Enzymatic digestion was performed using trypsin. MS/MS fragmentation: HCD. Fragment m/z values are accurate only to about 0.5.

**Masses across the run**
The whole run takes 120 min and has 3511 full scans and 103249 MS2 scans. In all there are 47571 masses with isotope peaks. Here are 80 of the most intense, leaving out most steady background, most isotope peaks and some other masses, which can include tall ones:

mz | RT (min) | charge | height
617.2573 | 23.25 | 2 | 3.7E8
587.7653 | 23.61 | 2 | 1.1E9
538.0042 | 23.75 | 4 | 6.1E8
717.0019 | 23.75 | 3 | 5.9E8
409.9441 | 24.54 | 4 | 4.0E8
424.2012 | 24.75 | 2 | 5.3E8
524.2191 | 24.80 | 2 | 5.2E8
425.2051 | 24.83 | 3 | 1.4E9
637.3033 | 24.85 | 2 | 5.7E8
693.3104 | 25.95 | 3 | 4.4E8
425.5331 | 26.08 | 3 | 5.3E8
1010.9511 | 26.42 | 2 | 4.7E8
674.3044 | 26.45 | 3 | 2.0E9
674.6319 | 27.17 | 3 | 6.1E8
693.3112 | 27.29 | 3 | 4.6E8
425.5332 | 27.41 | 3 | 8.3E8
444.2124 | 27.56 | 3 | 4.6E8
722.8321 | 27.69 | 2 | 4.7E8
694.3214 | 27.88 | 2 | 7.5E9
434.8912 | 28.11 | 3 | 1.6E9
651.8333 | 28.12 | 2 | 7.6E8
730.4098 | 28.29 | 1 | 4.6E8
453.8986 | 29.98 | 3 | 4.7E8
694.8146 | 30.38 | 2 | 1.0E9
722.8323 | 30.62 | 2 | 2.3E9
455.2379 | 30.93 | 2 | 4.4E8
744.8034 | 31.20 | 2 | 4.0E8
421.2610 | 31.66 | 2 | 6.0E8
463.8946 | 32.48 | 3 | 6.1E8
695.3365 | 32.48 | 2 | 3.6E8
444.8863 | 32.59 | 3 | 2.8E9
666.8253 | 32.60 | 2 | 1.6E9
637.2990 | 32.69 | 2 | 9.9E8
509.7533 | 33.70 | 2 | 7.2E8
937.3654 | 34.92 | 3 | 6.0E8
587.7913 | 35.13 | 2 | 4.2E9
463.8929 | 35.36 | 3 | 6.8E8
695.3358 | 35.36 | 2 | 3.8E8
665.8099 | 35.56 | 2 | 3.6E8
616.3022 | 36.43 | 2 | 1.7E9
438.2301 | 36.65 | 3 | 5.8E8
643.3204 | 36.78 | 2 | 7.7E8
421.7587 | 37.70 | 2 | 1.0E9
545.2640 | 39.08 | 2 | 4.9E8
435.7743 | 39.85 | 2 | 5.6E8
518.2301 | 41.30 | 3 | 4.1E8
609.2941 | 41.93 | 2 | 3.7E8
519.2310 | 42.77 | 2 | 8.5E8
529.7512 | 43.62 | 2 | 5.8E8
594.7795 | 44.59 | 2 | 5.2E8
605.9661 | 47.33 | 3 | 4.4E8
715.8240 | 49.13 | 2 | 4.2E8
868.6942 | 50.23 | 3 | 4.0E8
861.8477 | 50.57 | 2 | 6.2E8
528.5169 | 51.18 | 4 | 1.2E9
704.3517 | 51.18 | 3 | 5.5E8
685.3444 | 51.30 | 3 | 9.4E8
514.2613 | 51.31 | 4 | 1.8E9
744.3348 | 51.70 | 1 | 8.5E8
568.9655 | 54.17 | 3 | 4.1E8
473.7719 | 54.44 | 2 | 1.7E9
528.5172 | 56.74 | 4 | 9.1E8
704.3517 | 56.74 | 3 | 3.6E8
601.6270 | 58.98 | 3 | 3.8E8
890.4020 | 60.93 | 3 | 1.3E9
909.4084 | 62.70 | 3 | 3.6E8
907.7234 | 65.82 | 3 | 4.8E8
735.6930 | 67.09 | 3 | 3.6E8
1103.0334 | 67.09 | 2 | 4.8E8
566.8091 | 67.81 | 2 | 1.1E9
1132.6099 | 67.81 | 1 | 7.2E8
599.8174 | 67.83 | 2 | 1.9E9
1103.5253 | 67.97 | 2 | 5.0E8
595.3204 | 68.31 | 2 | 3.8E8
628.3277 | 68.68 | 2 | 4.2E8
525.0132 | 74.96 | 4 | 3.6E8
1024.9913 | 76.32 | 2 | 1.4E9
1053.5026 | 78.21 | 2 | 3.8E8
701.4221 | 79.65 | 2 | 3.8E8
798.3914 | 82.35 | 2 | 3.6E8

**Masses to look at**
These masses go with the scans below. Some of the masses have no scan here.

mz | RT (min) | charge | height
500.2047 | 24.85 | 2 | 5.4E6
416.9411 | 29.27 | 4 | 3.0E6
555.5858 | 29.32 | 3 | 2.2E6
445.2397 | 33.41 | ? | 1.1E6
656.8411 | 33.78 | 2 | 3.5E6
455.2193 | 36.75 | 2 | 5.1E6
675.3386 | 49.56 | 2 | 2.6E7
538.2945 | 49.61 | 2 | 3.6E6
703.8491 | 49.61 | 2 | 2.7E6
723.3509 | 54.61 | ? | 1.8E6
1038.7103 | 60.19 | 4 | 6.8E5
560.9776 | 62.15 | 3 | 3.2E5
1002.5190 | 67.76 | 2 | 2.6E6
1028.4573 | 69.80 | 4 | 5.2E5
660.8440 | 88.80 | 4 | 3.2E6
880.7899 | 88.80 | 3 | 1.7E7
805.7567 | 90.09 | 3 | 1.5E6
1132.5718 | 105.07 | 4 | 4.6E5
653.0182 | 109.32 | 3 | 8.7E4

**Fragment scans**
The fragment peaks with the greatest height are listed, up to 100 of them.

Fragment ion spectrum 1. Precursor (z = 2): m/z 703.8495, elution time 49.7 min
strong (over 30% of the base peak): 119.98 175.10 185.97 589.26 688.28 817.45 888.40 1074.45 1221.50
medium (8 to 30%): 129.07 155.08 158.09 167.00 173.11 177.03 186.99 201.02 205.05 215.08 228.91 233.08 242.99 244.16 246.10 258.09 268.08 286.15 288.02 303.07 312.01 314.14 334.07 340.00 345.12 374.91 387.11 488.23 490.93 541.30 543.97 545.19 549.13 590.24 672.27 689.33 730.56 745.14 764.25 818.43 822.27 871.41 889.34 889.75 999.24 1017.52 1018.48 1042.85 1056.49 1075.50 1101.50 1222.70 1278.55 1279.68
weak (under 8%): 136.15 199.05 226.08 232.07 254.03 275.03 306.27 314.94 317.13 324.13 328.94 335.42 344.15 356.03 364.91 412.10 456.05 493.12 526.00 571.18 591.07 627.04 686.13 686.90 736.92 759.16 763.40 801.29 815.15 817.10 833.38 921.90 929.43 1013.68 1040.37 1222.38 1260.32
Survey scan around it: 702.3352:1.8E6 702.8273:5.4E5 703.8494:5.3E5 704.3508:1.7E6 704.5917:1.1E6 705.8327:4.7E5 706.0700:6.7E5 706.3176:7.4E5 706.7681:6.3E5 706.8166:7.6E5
Best match: unknown

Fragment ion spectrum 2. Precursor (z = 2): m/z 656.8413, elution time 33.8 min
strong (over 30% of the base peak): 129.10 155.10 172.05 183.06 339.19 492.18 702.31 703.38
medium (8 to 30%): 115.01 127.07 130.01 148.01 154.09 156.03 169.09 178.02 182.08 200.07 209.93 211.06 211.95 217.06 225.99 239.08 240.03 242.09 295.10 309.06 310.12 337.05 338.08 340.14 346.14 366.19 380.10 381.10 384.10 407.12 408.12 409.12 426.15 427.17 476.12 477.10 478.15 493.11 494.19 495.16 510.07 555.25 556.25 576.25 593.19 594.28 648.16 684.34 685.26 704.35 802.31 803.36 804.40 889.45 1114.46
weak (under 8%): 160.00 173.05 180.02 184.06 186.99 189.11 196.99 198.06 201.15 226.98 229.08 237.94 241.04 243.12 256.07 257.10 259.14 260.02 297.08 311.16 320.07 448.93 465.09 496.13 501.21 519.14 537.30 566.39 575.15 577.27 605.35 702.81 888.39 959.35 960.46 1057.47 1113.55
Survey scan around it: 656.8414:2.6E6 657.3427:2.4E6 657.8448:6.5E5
Best match: QAGPASVPLKSEE, 99%
Fragment matches:
148.01: y1
492.18: y4
605.35: y5
702.31: y6
888.39: y8
959.35: y9
1113.55: y11
200.07: b2
259.14: y2-18
346.14: y3-18
684.34: y6-18
182.08: b2-18
183.06: b2-17
239.08: b3-18
240.03: b3-17
337.05: b4-17
407.12: b5-18
408.12: b5-17
804.40: b9-17
172.05: a2
229.08: a3
593.19: b7-18 or y12^2

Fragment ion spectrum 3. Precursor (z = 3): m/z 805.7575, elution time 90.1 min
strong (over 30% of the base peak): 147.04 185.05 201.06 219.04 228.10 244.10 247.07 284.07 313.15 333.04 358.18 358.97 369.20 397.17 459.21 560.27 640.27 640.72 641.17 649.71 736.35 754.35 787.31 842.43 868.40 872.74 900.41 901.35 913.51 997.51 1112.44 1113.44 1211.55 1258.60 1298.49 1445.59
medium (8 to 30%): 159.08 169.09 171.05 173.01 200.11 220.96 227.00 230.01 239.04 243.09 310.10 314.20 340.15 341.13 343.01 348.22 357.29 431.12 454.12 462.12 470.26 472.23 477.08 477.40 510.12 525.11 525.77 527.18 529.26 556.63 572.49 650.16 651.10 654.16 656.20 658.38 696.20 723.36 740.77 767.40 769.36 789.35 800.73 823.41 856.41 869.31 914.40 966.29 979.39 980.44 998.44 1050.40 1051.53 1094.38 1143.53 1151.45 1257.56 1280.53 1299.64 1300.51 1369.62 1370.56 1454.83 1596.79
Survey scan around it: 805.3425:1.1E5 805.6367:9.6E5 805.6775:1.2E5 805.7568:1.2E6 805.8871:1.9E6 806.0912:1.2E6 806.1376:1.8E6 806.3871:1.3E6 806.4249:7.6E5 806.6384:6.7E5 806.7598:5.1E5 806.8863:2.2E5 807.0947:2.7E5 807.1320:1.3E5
Best match: VFTTQELVQAFTHAPAVLEADK, 99%
Fragment matches:
147.04: y1
333.04: y3
462.12: y4
842.43: y8
913.51: y9
1050.40: y10
525.77: y10^2
1151.45: y11
1298.49: y12
649.71: y12^2
1369.62: y13
1596.79: y15
247.07: b2
348.22: b3
787.31: b14^2
431.12: b4-18
900.41: b8-18
219.04: a2
901.35: b8-18 M+1
914.40: y9 M+1
1299.64: y12 M+1
1370.56: y13 M+1

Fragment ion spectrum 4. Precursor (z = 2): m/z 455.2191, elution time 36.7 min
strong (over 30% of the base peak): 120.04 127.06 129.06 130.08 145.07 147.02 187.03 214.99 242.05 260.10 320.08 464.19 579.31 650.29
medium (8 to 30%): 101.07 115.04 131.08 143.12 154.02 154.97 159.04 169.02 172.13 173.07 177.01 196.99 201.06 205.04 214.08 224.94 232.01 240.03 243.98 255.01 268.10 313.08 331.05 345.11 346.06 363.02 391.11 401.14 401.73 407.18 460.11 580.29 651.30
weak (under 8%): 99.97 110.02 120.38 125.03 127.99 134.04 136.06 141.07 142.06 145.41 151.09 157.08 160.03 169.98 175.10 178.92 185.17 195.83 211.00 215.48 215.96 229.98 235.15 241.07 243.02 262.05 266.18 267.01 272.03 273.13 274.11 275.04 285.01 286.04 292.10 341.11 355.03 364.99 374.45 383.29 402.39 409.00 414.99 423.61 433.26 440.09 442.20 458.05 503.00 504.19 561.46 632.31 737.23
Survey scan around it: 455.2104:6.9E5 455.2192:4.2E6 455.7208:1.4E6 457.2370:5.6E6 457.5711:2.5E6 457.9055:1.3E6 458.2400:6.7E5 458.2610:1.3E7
Best match: [+57.0215]-DSADGFLK, 75%; alternatively D[+57.0215]SADGFLK, 10%
The doubt is over which residue is modified.
Fragment matches for the first candidate:
147.02: y1
260.10: y2
407.18: y3
464.19: y4
579.31: y5
650.29: y6
331.05: b3
129.06: y1-18
313.08: b3-18
145.07: a1
232.01: a2
242.05: b2-18 or y2-18
120.04: F immonium
580.29: y5 M+1
651.30: y6 M+1

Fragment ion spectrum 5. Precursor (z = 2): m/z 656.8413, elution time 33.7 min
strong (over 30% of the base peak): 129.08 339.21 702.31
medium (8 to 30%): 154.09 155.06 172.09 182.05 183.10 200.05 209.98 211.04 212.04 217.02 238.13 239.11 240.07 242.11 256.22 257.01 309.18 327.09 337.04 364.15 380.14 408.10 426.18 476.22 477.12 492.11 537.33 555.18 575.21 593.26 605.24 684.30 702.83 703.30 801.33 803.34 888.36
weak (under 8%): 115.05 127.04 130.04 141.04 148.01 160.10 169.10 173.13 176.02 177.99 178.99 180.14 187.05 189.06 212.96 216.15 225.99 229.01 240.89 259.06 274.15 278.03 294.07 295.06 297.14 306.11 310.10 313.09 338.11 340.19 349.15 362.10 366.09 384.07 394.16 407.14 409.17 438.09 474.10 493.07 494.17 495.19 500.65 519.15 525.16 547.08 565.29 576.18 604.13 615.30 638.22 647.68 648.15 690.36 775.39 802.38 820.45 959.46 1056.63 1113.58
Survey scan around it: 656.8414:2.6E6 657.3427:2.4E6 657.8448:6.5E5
Same precursor as scan 2 and at about the same time. The peaks in common include that scan's b2, y1, y4, y5, y6, y8, y9 and y11.
Best match: QAGPASVPLKSEE, 99%
Fragment matches:
148.01: y1
364.15: y3
492.11: y4
605.24: y5
702.31: y6
801.33: y7
888.36: y8
959.46: y9
1113.58: y11
200.05: b2
257.01: b3
259.06: y2-18
474.10: y4-18
684.30: y6-18
182.05: b2-18
183.10: b2-17
239.11: b3-18
337.04: b4-17
407.14: b5-18
408.10: b5-17
593.26: b7-18
690.36: b8-18
803.34: b9-18
172.09: a2
229.01: a3
409.17: b5-17 M+1
493.07: y4 M+1
802.38: y7 M+1

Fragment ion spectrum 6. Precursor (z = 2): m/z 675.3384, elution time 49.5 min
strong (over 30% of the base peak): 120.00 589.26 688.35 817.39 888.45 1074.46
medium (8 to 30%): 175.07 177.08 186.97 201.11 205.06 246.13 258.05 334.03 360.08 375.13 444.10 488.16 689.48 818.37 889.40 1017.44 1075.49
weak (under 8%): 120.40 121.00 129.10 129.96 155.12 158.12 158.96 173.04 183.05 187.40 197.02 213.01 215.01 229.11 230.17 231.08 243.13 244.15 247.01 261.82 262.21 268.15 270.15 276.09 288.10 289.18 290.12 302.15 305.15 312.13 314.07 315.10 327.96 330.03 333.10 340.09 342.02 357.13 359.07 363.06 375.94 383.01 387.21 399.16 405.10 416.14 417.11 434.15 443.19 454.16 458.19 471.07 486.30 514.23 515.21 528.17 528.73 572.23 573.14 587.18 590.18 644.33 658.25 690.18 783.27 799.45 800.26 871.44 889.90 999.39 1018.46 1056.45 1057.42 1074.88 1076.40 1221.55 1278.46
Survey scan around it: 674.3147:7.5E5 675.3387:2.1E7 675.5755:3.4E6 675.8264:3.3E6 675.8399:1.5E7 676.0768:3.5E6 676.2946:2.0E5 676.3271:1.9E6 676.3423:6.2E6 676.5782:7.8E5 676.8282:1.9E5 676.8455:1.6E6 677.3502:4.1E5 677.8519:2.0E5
Best match: AGFGEAEVTLEAR, 99%
Fragment matches:
175.07: y1
246.13: y2
375.13: y3
488.16: y4
589.26: y5
688.35: y6
817.39: y7
888.45: y8
1017.44: y9
1074.46: y10
1221.55: y11
129.10: b2
276.09: b3
333.10: b4
158.12: y1-17
229.11: y2-17
357.13: y3-18
572.23: y5-17
799.45: y7-18
871.44: y8-17
999.39: y9-18
1056.45: y10-18
258.05: b3-18
444.10: b5-18
515.21: b6-18
305.15: a4
434.15: a5
120.00: F immonium
375.94: y3 M+1
590.18: y5 M+1
689.48: y6 M+1
818.37: y7 M+1
889.40: y8 M+1
1018.46: y9 M+1

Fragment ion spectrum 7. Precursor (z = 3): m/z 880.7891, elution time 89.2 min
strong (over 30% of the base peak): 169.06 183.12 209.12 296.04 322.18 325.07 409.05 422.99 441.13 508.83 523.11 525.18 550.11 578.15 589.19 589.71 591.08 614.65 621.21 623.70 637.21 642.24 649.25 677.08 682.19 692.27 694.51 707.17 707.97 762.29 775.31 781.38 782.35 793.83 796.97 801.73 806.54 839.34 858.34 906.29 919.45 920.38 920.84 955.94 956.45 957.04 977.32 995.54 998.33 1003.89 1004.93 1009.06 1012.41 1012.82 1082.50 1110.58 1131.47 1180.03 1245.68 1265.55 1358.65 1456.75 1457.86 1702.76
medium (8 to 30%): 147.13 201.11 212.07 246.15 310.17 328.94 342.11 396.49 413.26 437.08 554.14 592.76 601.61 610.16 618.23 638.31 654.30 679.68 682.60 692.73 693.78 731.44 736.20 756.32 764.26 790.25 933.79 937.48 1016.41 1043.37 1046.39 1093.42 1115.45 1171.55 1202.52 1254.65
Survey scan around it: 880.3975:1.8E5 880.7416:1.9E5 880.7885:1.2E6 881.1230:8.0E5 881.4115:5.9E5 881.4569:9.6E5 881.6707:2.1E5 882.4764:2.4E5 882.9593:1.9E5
Best match: APLPNLEALHQVEIELSEHALTTD, 99%
Fragment matches:
437.08: y8^2
1115.45: y10
679.68: y12^2
1456.75: y13
1131.47: y20^2
1180.03: y21^2
169.06: b2
806.54: b8
919.45: b9
592.76: b11^2
642.24: b12^2
707.17: b13^2
731.44: b20^3
1254.65: b23^2
1171.55: y21-17^2 or y21-18^2

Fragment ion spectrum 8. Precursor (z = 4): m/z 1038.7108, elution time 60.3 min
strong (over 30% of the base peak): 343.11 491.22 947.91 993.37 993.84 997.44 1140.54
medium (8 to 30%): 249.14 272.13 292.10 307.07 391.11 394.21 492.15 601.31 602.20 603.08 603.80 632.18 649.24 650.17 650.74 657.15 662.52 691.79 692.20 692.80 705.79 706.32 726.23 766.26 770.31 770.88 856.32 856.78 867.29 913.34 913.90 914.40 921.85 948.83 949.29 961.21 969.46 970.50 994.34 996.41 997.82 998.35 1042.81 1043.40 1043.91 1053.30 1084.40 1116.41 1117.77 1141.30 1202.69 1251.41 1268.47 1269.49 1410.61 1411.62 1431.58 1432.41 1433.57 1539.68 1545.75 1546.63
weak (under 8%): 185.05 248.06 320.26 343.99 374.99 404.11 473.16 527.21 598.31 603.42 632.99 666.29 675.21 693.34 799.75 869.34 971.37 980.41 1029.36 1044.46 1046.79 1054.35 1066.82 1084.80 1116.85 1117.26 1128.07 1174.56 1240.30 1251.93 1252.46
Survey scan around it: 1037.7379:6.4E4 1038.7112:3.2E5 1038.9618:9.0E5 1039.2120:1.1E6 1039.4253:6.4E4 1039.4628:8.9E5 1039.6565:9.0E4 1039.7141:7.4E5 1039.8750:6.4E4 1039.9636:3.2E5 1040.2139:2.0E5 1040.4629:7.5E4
Best match: RADPSAQTGIC[+57.0215]M[+57.0215]AVEGDNC[+57.0215]VFDGVIYQSGETFQPSC[+57.0215]K, 10%; alternatively RADPSAQTGIC[+57.0215]MAVEGDNC[+57.0215]VFD[+57.0215]GVIYQSGETFQPSC[+57.0215]K, 10%; alternatively RADPSAQTGIC[+57.0215]MAVEGD[+57.0215]NC[+57.0215]VFDGVIYQSGETFQPSC[+57.0215]K, 5%; alternatively RADPSAQTGIC[+57.0215]MAVE[+57.0215]GDNC[+57.0215]VFDGVIYQSGETFQPSC[+57.0215]K, 5%
The doubt is over which residue is modified.
Fragment matches for the first candidate:
307.07: y2
394.21: y3
491.22: y4
766.26: y6
867.29: y7
996.41: y8
1053.30: y9
1140.54: y10
1268.47: y11
1431.58: y12
343.11: b3
527.21: b5
598.31: b6
726.23: b7
997.44: b10
473.16: y4-18
602.20: y5-17
980.41: b10-17
969.46: a10
492.15: y4 M+1
1054.35: y9 M+1
1269.49: y11 M+1
1432.41: y12 M+1

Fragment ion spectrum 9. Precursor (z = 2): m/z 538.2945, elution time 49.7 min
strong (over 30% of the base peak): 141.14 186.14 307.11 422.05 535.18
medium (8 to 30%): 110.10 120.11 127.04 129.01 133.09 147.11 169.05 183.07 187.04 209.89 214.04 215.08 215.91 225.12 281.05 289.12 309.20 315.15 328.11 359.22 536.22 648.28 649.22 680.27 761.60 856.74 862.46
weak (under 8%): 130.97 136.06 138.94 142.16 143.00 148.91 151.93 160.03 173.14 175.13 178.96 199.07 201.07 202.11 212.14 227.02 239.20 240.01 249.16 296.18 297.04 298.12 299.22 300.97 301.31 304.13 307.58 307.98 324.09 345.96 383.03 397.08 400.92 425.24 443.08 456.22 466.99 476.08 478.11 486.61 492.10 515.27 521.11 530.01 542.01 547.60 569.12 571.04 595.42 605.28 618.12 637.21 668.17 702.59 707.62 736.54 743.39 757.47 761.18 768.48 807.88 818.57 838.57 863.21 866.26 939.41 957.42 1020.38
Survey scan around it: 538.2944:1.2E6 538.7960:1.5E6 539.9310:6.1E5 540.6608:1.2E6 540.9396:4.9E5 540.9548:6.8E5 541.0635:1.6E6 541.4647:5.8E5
Best match: NVTLILDC[+57.0215]K, 99%
Fragment matches:
147.11: y1
307.11: y2
422.05: y3
535.18: y4
648.28: y5
862.46: y7
214.04: b2
315.15: b3
129.01: y1-18
289.12: y2-18
743.39: y6-18
297.04: b3-18
186.14: a2

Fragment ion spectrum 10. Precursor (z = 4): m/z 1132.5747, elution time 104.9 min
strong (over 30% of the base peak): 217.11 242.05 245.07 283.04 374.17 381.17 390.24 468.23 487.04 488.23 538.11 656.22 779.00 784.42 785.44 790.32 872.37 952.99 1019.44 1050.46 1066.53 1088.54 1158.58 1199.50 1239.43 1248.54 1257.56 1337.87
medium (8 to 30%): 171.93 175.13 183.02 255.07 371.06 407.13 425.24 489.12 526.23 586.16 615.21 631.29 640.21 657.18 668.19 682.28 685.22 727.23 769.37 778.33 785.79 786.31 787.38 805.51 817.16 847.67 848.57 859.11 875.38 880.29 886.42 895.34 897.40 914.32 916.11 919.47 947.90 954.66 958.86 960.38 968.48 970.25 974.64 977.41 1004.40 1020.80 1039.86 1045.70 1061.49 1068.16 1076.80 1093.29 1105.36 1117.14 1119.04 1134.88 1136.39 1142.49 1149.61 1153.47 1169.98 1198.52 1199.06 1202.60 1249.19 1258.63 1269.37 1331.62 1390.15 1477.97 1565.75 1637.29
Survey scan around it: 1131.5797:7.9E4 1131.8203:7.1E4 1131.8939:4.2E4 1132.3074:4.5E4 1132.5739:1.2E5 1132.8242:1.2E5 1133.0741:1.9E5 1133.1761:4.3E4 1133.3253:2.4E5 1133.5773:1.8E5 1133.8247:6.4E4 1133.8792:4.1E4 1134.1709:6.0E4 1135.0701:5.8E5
Best match: unassigned

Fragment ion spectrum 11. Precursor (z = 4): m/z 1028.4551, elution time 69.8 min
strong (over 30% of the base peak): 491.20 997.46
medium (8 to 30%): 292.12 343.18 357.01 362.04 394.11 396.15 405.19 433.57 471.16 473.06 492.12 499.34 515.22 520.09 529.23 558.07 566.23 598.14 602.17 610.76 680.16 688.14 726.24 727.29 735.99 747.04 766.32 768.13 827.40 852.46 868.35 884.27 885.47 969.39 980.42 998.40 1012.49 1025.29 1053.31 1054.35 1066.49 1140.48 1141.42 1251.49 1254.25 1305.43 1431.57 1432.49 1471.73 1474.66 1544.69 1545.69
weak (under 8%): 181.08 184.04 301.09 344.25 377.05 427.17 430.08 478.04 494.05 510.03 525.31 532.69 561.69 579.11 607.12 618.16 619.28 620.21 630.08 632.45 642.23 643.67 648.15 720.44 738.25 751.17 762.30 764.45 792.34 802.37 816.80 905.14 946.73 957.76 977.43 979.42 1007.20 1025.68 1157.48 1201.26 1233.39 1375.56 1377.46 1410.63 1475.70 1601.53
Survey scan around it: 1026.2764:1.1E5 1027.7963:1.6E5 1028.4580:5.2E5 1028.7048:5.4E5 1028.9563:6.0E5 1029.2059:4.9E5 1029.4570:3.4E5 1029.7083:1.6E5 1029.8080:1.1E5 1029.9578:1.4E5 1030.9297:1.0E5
Best match: RADPSAQTGIC[+57.0215]M[+15.9949]AVEGDNC[+57.0215]VFDGVIYQSGETFQPSC[+57.0215]K, 99%
Fragment matches:
394.11: y3
491.20: y4
766.32: y6
1053.31: y9
1140.48: y10
1431.57: y12
1544.69: y13
343.18: b3
598.14: b6
726.24: b7
827.40: b8
884.27: b9
997.46: b10
499.34: b10^2
1157.48: b11
1375.56: b13
1474.66: b14
802.37: b15^2
1025.29: b19^2
377.05: y3-17
602.17: y5-17
1251.49: y11-17
980.42: b10-17
492.12: y4 M+1
727.29: b7 M+1
998.40: b10 M+1
1141.42: y10 M+1
1432.49: y12 M+1
1475.70: b14 M+1
1545.69: y13 M+1

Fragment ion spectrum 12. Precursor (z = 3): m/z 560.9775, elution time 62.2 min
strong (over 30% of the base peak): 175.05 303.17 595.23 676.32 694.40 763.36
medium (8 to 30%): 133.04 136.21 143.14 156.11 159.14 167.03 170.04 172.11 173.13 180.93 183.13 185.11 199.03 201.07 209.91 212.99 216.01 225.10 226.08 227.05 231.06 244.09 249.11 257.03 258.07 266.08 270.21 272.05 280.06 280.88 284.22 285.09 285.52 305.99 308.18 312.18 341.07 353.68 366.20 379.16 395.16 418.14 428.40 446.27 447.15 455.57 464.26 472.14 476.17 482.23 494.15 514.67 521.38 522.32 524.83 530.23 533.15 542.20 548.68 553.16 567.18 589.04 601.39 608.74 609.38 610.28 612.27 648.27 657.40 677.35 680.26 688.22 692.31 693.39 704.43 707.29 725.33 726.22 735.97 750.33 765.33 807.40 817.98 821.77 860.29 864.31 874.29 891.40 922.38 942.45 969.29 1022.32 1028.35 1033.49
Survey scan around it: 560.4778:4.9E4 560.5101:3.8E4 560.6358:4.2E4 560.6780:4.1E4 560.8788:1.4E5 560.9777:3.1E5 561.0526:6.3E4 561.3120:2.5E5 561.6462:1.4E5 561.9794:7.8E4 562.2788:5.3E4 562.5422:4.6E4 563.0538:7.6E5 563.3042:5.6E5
Best match: no confident match

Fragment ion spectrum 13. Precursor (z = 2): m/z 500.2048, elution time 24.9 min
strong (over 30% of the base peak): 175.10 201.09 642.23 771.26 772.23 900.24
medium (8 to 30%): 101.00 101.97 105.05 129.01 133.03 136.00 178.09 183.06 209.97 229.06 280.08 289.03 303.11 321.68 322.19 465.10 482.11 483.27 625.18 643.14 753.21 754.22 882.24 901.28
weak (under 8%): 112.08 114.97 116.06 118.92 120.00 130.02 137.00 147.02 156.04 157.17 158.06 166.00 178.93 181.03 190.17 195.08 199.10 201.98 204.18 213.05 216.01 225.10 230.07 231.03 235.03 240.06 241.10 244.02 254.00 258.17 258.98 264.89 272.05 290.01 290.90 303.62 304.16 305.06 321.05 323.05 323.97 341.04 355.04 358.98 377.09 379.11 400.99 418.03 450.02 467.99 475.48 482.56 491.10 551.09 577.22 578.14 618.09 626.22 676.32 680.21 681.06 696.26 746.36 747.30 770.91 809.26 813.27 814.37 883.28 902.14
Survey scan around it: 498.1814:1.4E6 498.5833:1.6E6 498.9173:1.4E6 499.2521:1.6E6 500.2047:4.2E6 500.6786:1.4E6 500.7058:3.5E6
Best match: VEEC[+57.0215]C[+57.0215]FR, 99%
Fragment matches:
175.10: y1
322.19: y2
482.11: y3
642.23: y4
321.68: y4^2
771.26: y5
900.24: y6
229.06: b2
158.06: y1-17
465.10: y3-17
625.18: y4-17
753.21: y5-18
882.24: y6-18
201.09: a2
120.00: F immonium
643.14: y4 M+1
772.23: y5 M+1
901.28: y6 M+1

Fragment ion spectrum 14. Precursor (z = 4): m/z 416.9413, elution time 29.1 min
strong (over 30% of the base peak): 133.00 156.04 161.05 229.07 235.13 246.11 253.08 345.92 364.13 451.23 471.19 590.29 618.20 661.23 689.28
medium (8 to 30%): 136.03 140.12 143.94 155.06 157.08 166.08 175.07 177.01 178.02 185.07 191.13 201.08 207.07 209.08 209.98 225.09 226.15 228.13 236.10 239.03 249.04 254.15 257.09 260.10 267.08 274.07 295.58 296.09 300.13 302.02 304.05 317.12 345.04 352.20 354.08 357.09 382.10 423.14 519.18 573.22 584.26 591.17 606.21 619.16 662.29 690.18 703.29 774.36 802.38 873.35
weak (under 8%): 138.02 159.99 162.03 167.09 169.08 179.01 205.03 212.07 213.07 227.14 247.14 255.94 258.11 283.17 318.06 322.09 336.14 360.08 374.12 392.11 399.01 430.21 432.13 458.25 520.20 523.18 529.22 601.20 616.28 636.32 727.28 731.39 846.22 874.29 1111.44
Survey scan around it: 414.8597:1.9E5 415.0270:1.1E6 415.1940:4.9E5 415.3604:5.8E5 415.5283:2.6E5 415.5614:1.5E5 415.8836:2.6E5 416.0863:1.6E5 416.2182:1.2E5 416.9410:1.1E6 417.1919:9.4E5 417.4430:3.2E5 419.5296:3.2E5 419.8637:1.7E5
Best match: C[+57.0215]IC[+57.0215]RPGFAPSHEPH, 99%
Fragment matches:
156.04: y1
253.08: y2
382.10: y3
519.18: y4
260.10: y4^2
606.21: y5
703.29: y6
352.20: y6^2
774.36: y7
616.28: y11^2
274.07: b2
590.29: b4
295.58: b4^2
138.02: y1-18
235.13: y2-18
529.22: y10-18^2
573.22: b4-17
727.28: b6-17
873.35: b7-18
133.00: a1
246.11: a2
591.17: b4 M+1

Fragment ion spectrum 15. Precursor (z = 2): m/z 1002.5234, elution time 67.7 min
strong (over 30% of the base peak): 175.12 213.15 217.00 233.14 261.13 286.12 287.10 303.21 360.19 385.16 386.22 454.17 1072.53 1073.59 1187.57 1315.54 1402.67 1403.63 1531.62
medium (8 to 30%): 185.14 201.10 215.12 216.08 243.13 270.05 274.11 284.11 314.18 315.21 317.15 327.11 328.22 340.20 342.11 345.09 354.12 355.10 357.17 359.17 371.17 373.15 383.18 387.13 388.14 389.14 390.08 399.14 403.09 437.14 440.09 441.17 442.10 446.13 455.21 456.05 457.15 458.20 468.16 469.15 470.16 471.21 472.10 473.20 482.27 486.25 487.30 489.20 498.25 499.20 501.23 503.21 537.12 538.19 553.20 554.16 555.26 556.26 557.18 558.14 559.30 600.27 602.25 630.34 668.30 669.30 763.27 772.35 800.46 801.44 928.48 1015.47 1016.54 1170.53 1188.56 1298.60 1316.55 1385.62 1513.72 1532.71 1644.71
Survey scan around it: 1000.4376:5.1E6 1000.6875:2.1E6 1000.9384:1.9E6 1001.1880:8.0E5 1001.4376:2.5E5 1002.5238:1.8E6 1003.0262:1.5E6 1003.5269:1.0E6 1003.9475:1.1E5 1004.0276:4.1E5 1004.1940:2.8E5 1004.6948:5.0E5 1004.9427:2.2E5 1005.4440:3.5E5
Best match: LFVLESQN[+0.9840]GSQGLALEAAR, 85%
Fragment matches:
175.12: y1
317.15: y3
446.13: y4
559.30: y5
630.34: y6
800.46: y8
928.48: y9
1015.47: y10
1072.53: y11
1187.57: y12
1315.54: y13
1402.67: y14
1531.62: y15
1644.71: y16
261.13: b2
360.19: b3
602.25: b5
1170.53: y12-17
1298.60: y13-17
1385.62: y14-17
1513.72: y15-18
243.13: b2-18
342.11: b3-18
233.14: a2
801.44: y8 M+1
1016.54: y10 M+1
1073.59: y11 M+1
1188.56: y12 M+1
1316.55: y13 M+1
1403.63: y14 M+1
1532.71: y15 M+1

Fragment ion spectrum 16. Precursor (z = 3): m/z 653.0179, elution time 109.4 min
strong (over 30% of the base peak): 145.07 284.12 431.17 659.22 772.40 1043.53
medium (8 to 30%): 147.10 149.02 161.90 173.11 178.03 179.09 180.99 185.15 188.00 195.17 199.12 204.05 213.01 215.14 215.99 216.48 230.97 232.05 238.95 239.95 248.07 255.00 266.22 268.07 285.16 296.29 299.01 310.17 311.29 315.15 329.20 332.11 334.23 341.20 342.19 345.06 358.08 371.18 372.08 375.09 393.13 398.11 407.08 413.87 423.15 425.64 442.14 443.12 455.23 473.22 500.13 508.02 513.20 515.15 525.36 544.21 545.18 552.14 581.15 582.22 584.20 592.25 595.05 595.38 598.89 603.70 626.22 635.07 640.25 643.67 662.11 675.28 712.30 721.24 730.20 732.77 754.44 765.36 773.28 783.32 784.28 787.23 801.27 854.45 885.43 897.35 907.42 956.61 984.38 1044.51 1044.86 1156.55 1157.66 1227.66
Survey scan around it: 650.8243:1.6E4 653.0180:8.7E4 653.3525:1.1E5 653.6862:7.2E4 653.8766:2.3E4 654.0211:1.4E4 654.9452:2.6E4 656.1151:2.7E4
Best match: SGSQLEQAISALIDLFHK, 99%
Fragment matches:
147.10: y1
284.12: y2
431.17: y3
544.21: y4
659.22: y5
772.40: y6
885.43: y7
956.61: y8
1043.53: y9
1156.55: y10
1227.66: y11
145.07: b2
232.05: b3
473.22: b5
730.20: b7
801.27: b8
712.30: b7-18
783.32: b8-18
204.05: a3
332.11: a4
545.18: y4 M+1
773.28: y6 M+1
1044.51: y9 M+1
1157.66: y10 M+1

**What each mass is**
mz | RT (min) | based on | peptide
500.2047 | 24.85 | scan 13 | VEEC[+57.0215]C[+57.0215]FR
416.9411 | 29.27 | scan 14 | C[+57.0215]IC[+57.0215]RPGFAPSHEPH
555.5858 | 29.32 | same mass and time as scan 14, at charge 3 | C[+57.0215]IC[+57.0215]RPGFAPSHEPH
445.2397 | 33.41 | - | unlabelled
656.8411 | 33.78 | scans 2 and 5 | QAGPASVPLKSEE
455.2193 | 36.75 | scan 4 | [+57.0215]-DSADGFLK (site uncertain)
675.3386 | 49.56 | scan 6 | AGFGEAEVTLEAR
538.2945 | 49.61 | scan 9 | NVTLILDC[+57.0215]K
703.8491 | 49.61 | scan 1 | unlabelled
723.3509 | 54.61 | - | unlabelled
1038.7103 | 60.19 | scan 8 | RADPSAQTGIC[+57.0215]M[+57.0215]AVEGDNC[+57.0215]VFDGVIYQSGETFQPSC[+57.0215]K (only a guess)
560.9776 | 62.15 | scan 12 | unlabelled
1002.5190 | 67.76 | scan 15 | LFVLESQN[+0.9840]GSQGLALEAAR
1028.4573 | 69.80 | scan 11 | RADPSAQTGIC[+57.0215]M[+15.9949]AVEGDNC[+57.0215]VFDGVIYQSGETFQPSC[+57.0215]K
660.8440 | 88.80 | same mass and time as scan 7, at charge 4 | APLPNLEALHQVEIELSEHALTTD
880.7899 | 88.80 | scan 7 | APLPNLEALHQVEIELSEHALTTD
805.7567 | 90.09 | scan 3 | VFTTQELVQAFTHAPAVLEADK
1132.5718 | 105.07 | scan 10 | unlabelled
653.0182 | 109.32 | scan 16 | SGSQLEQAISALIDLFHK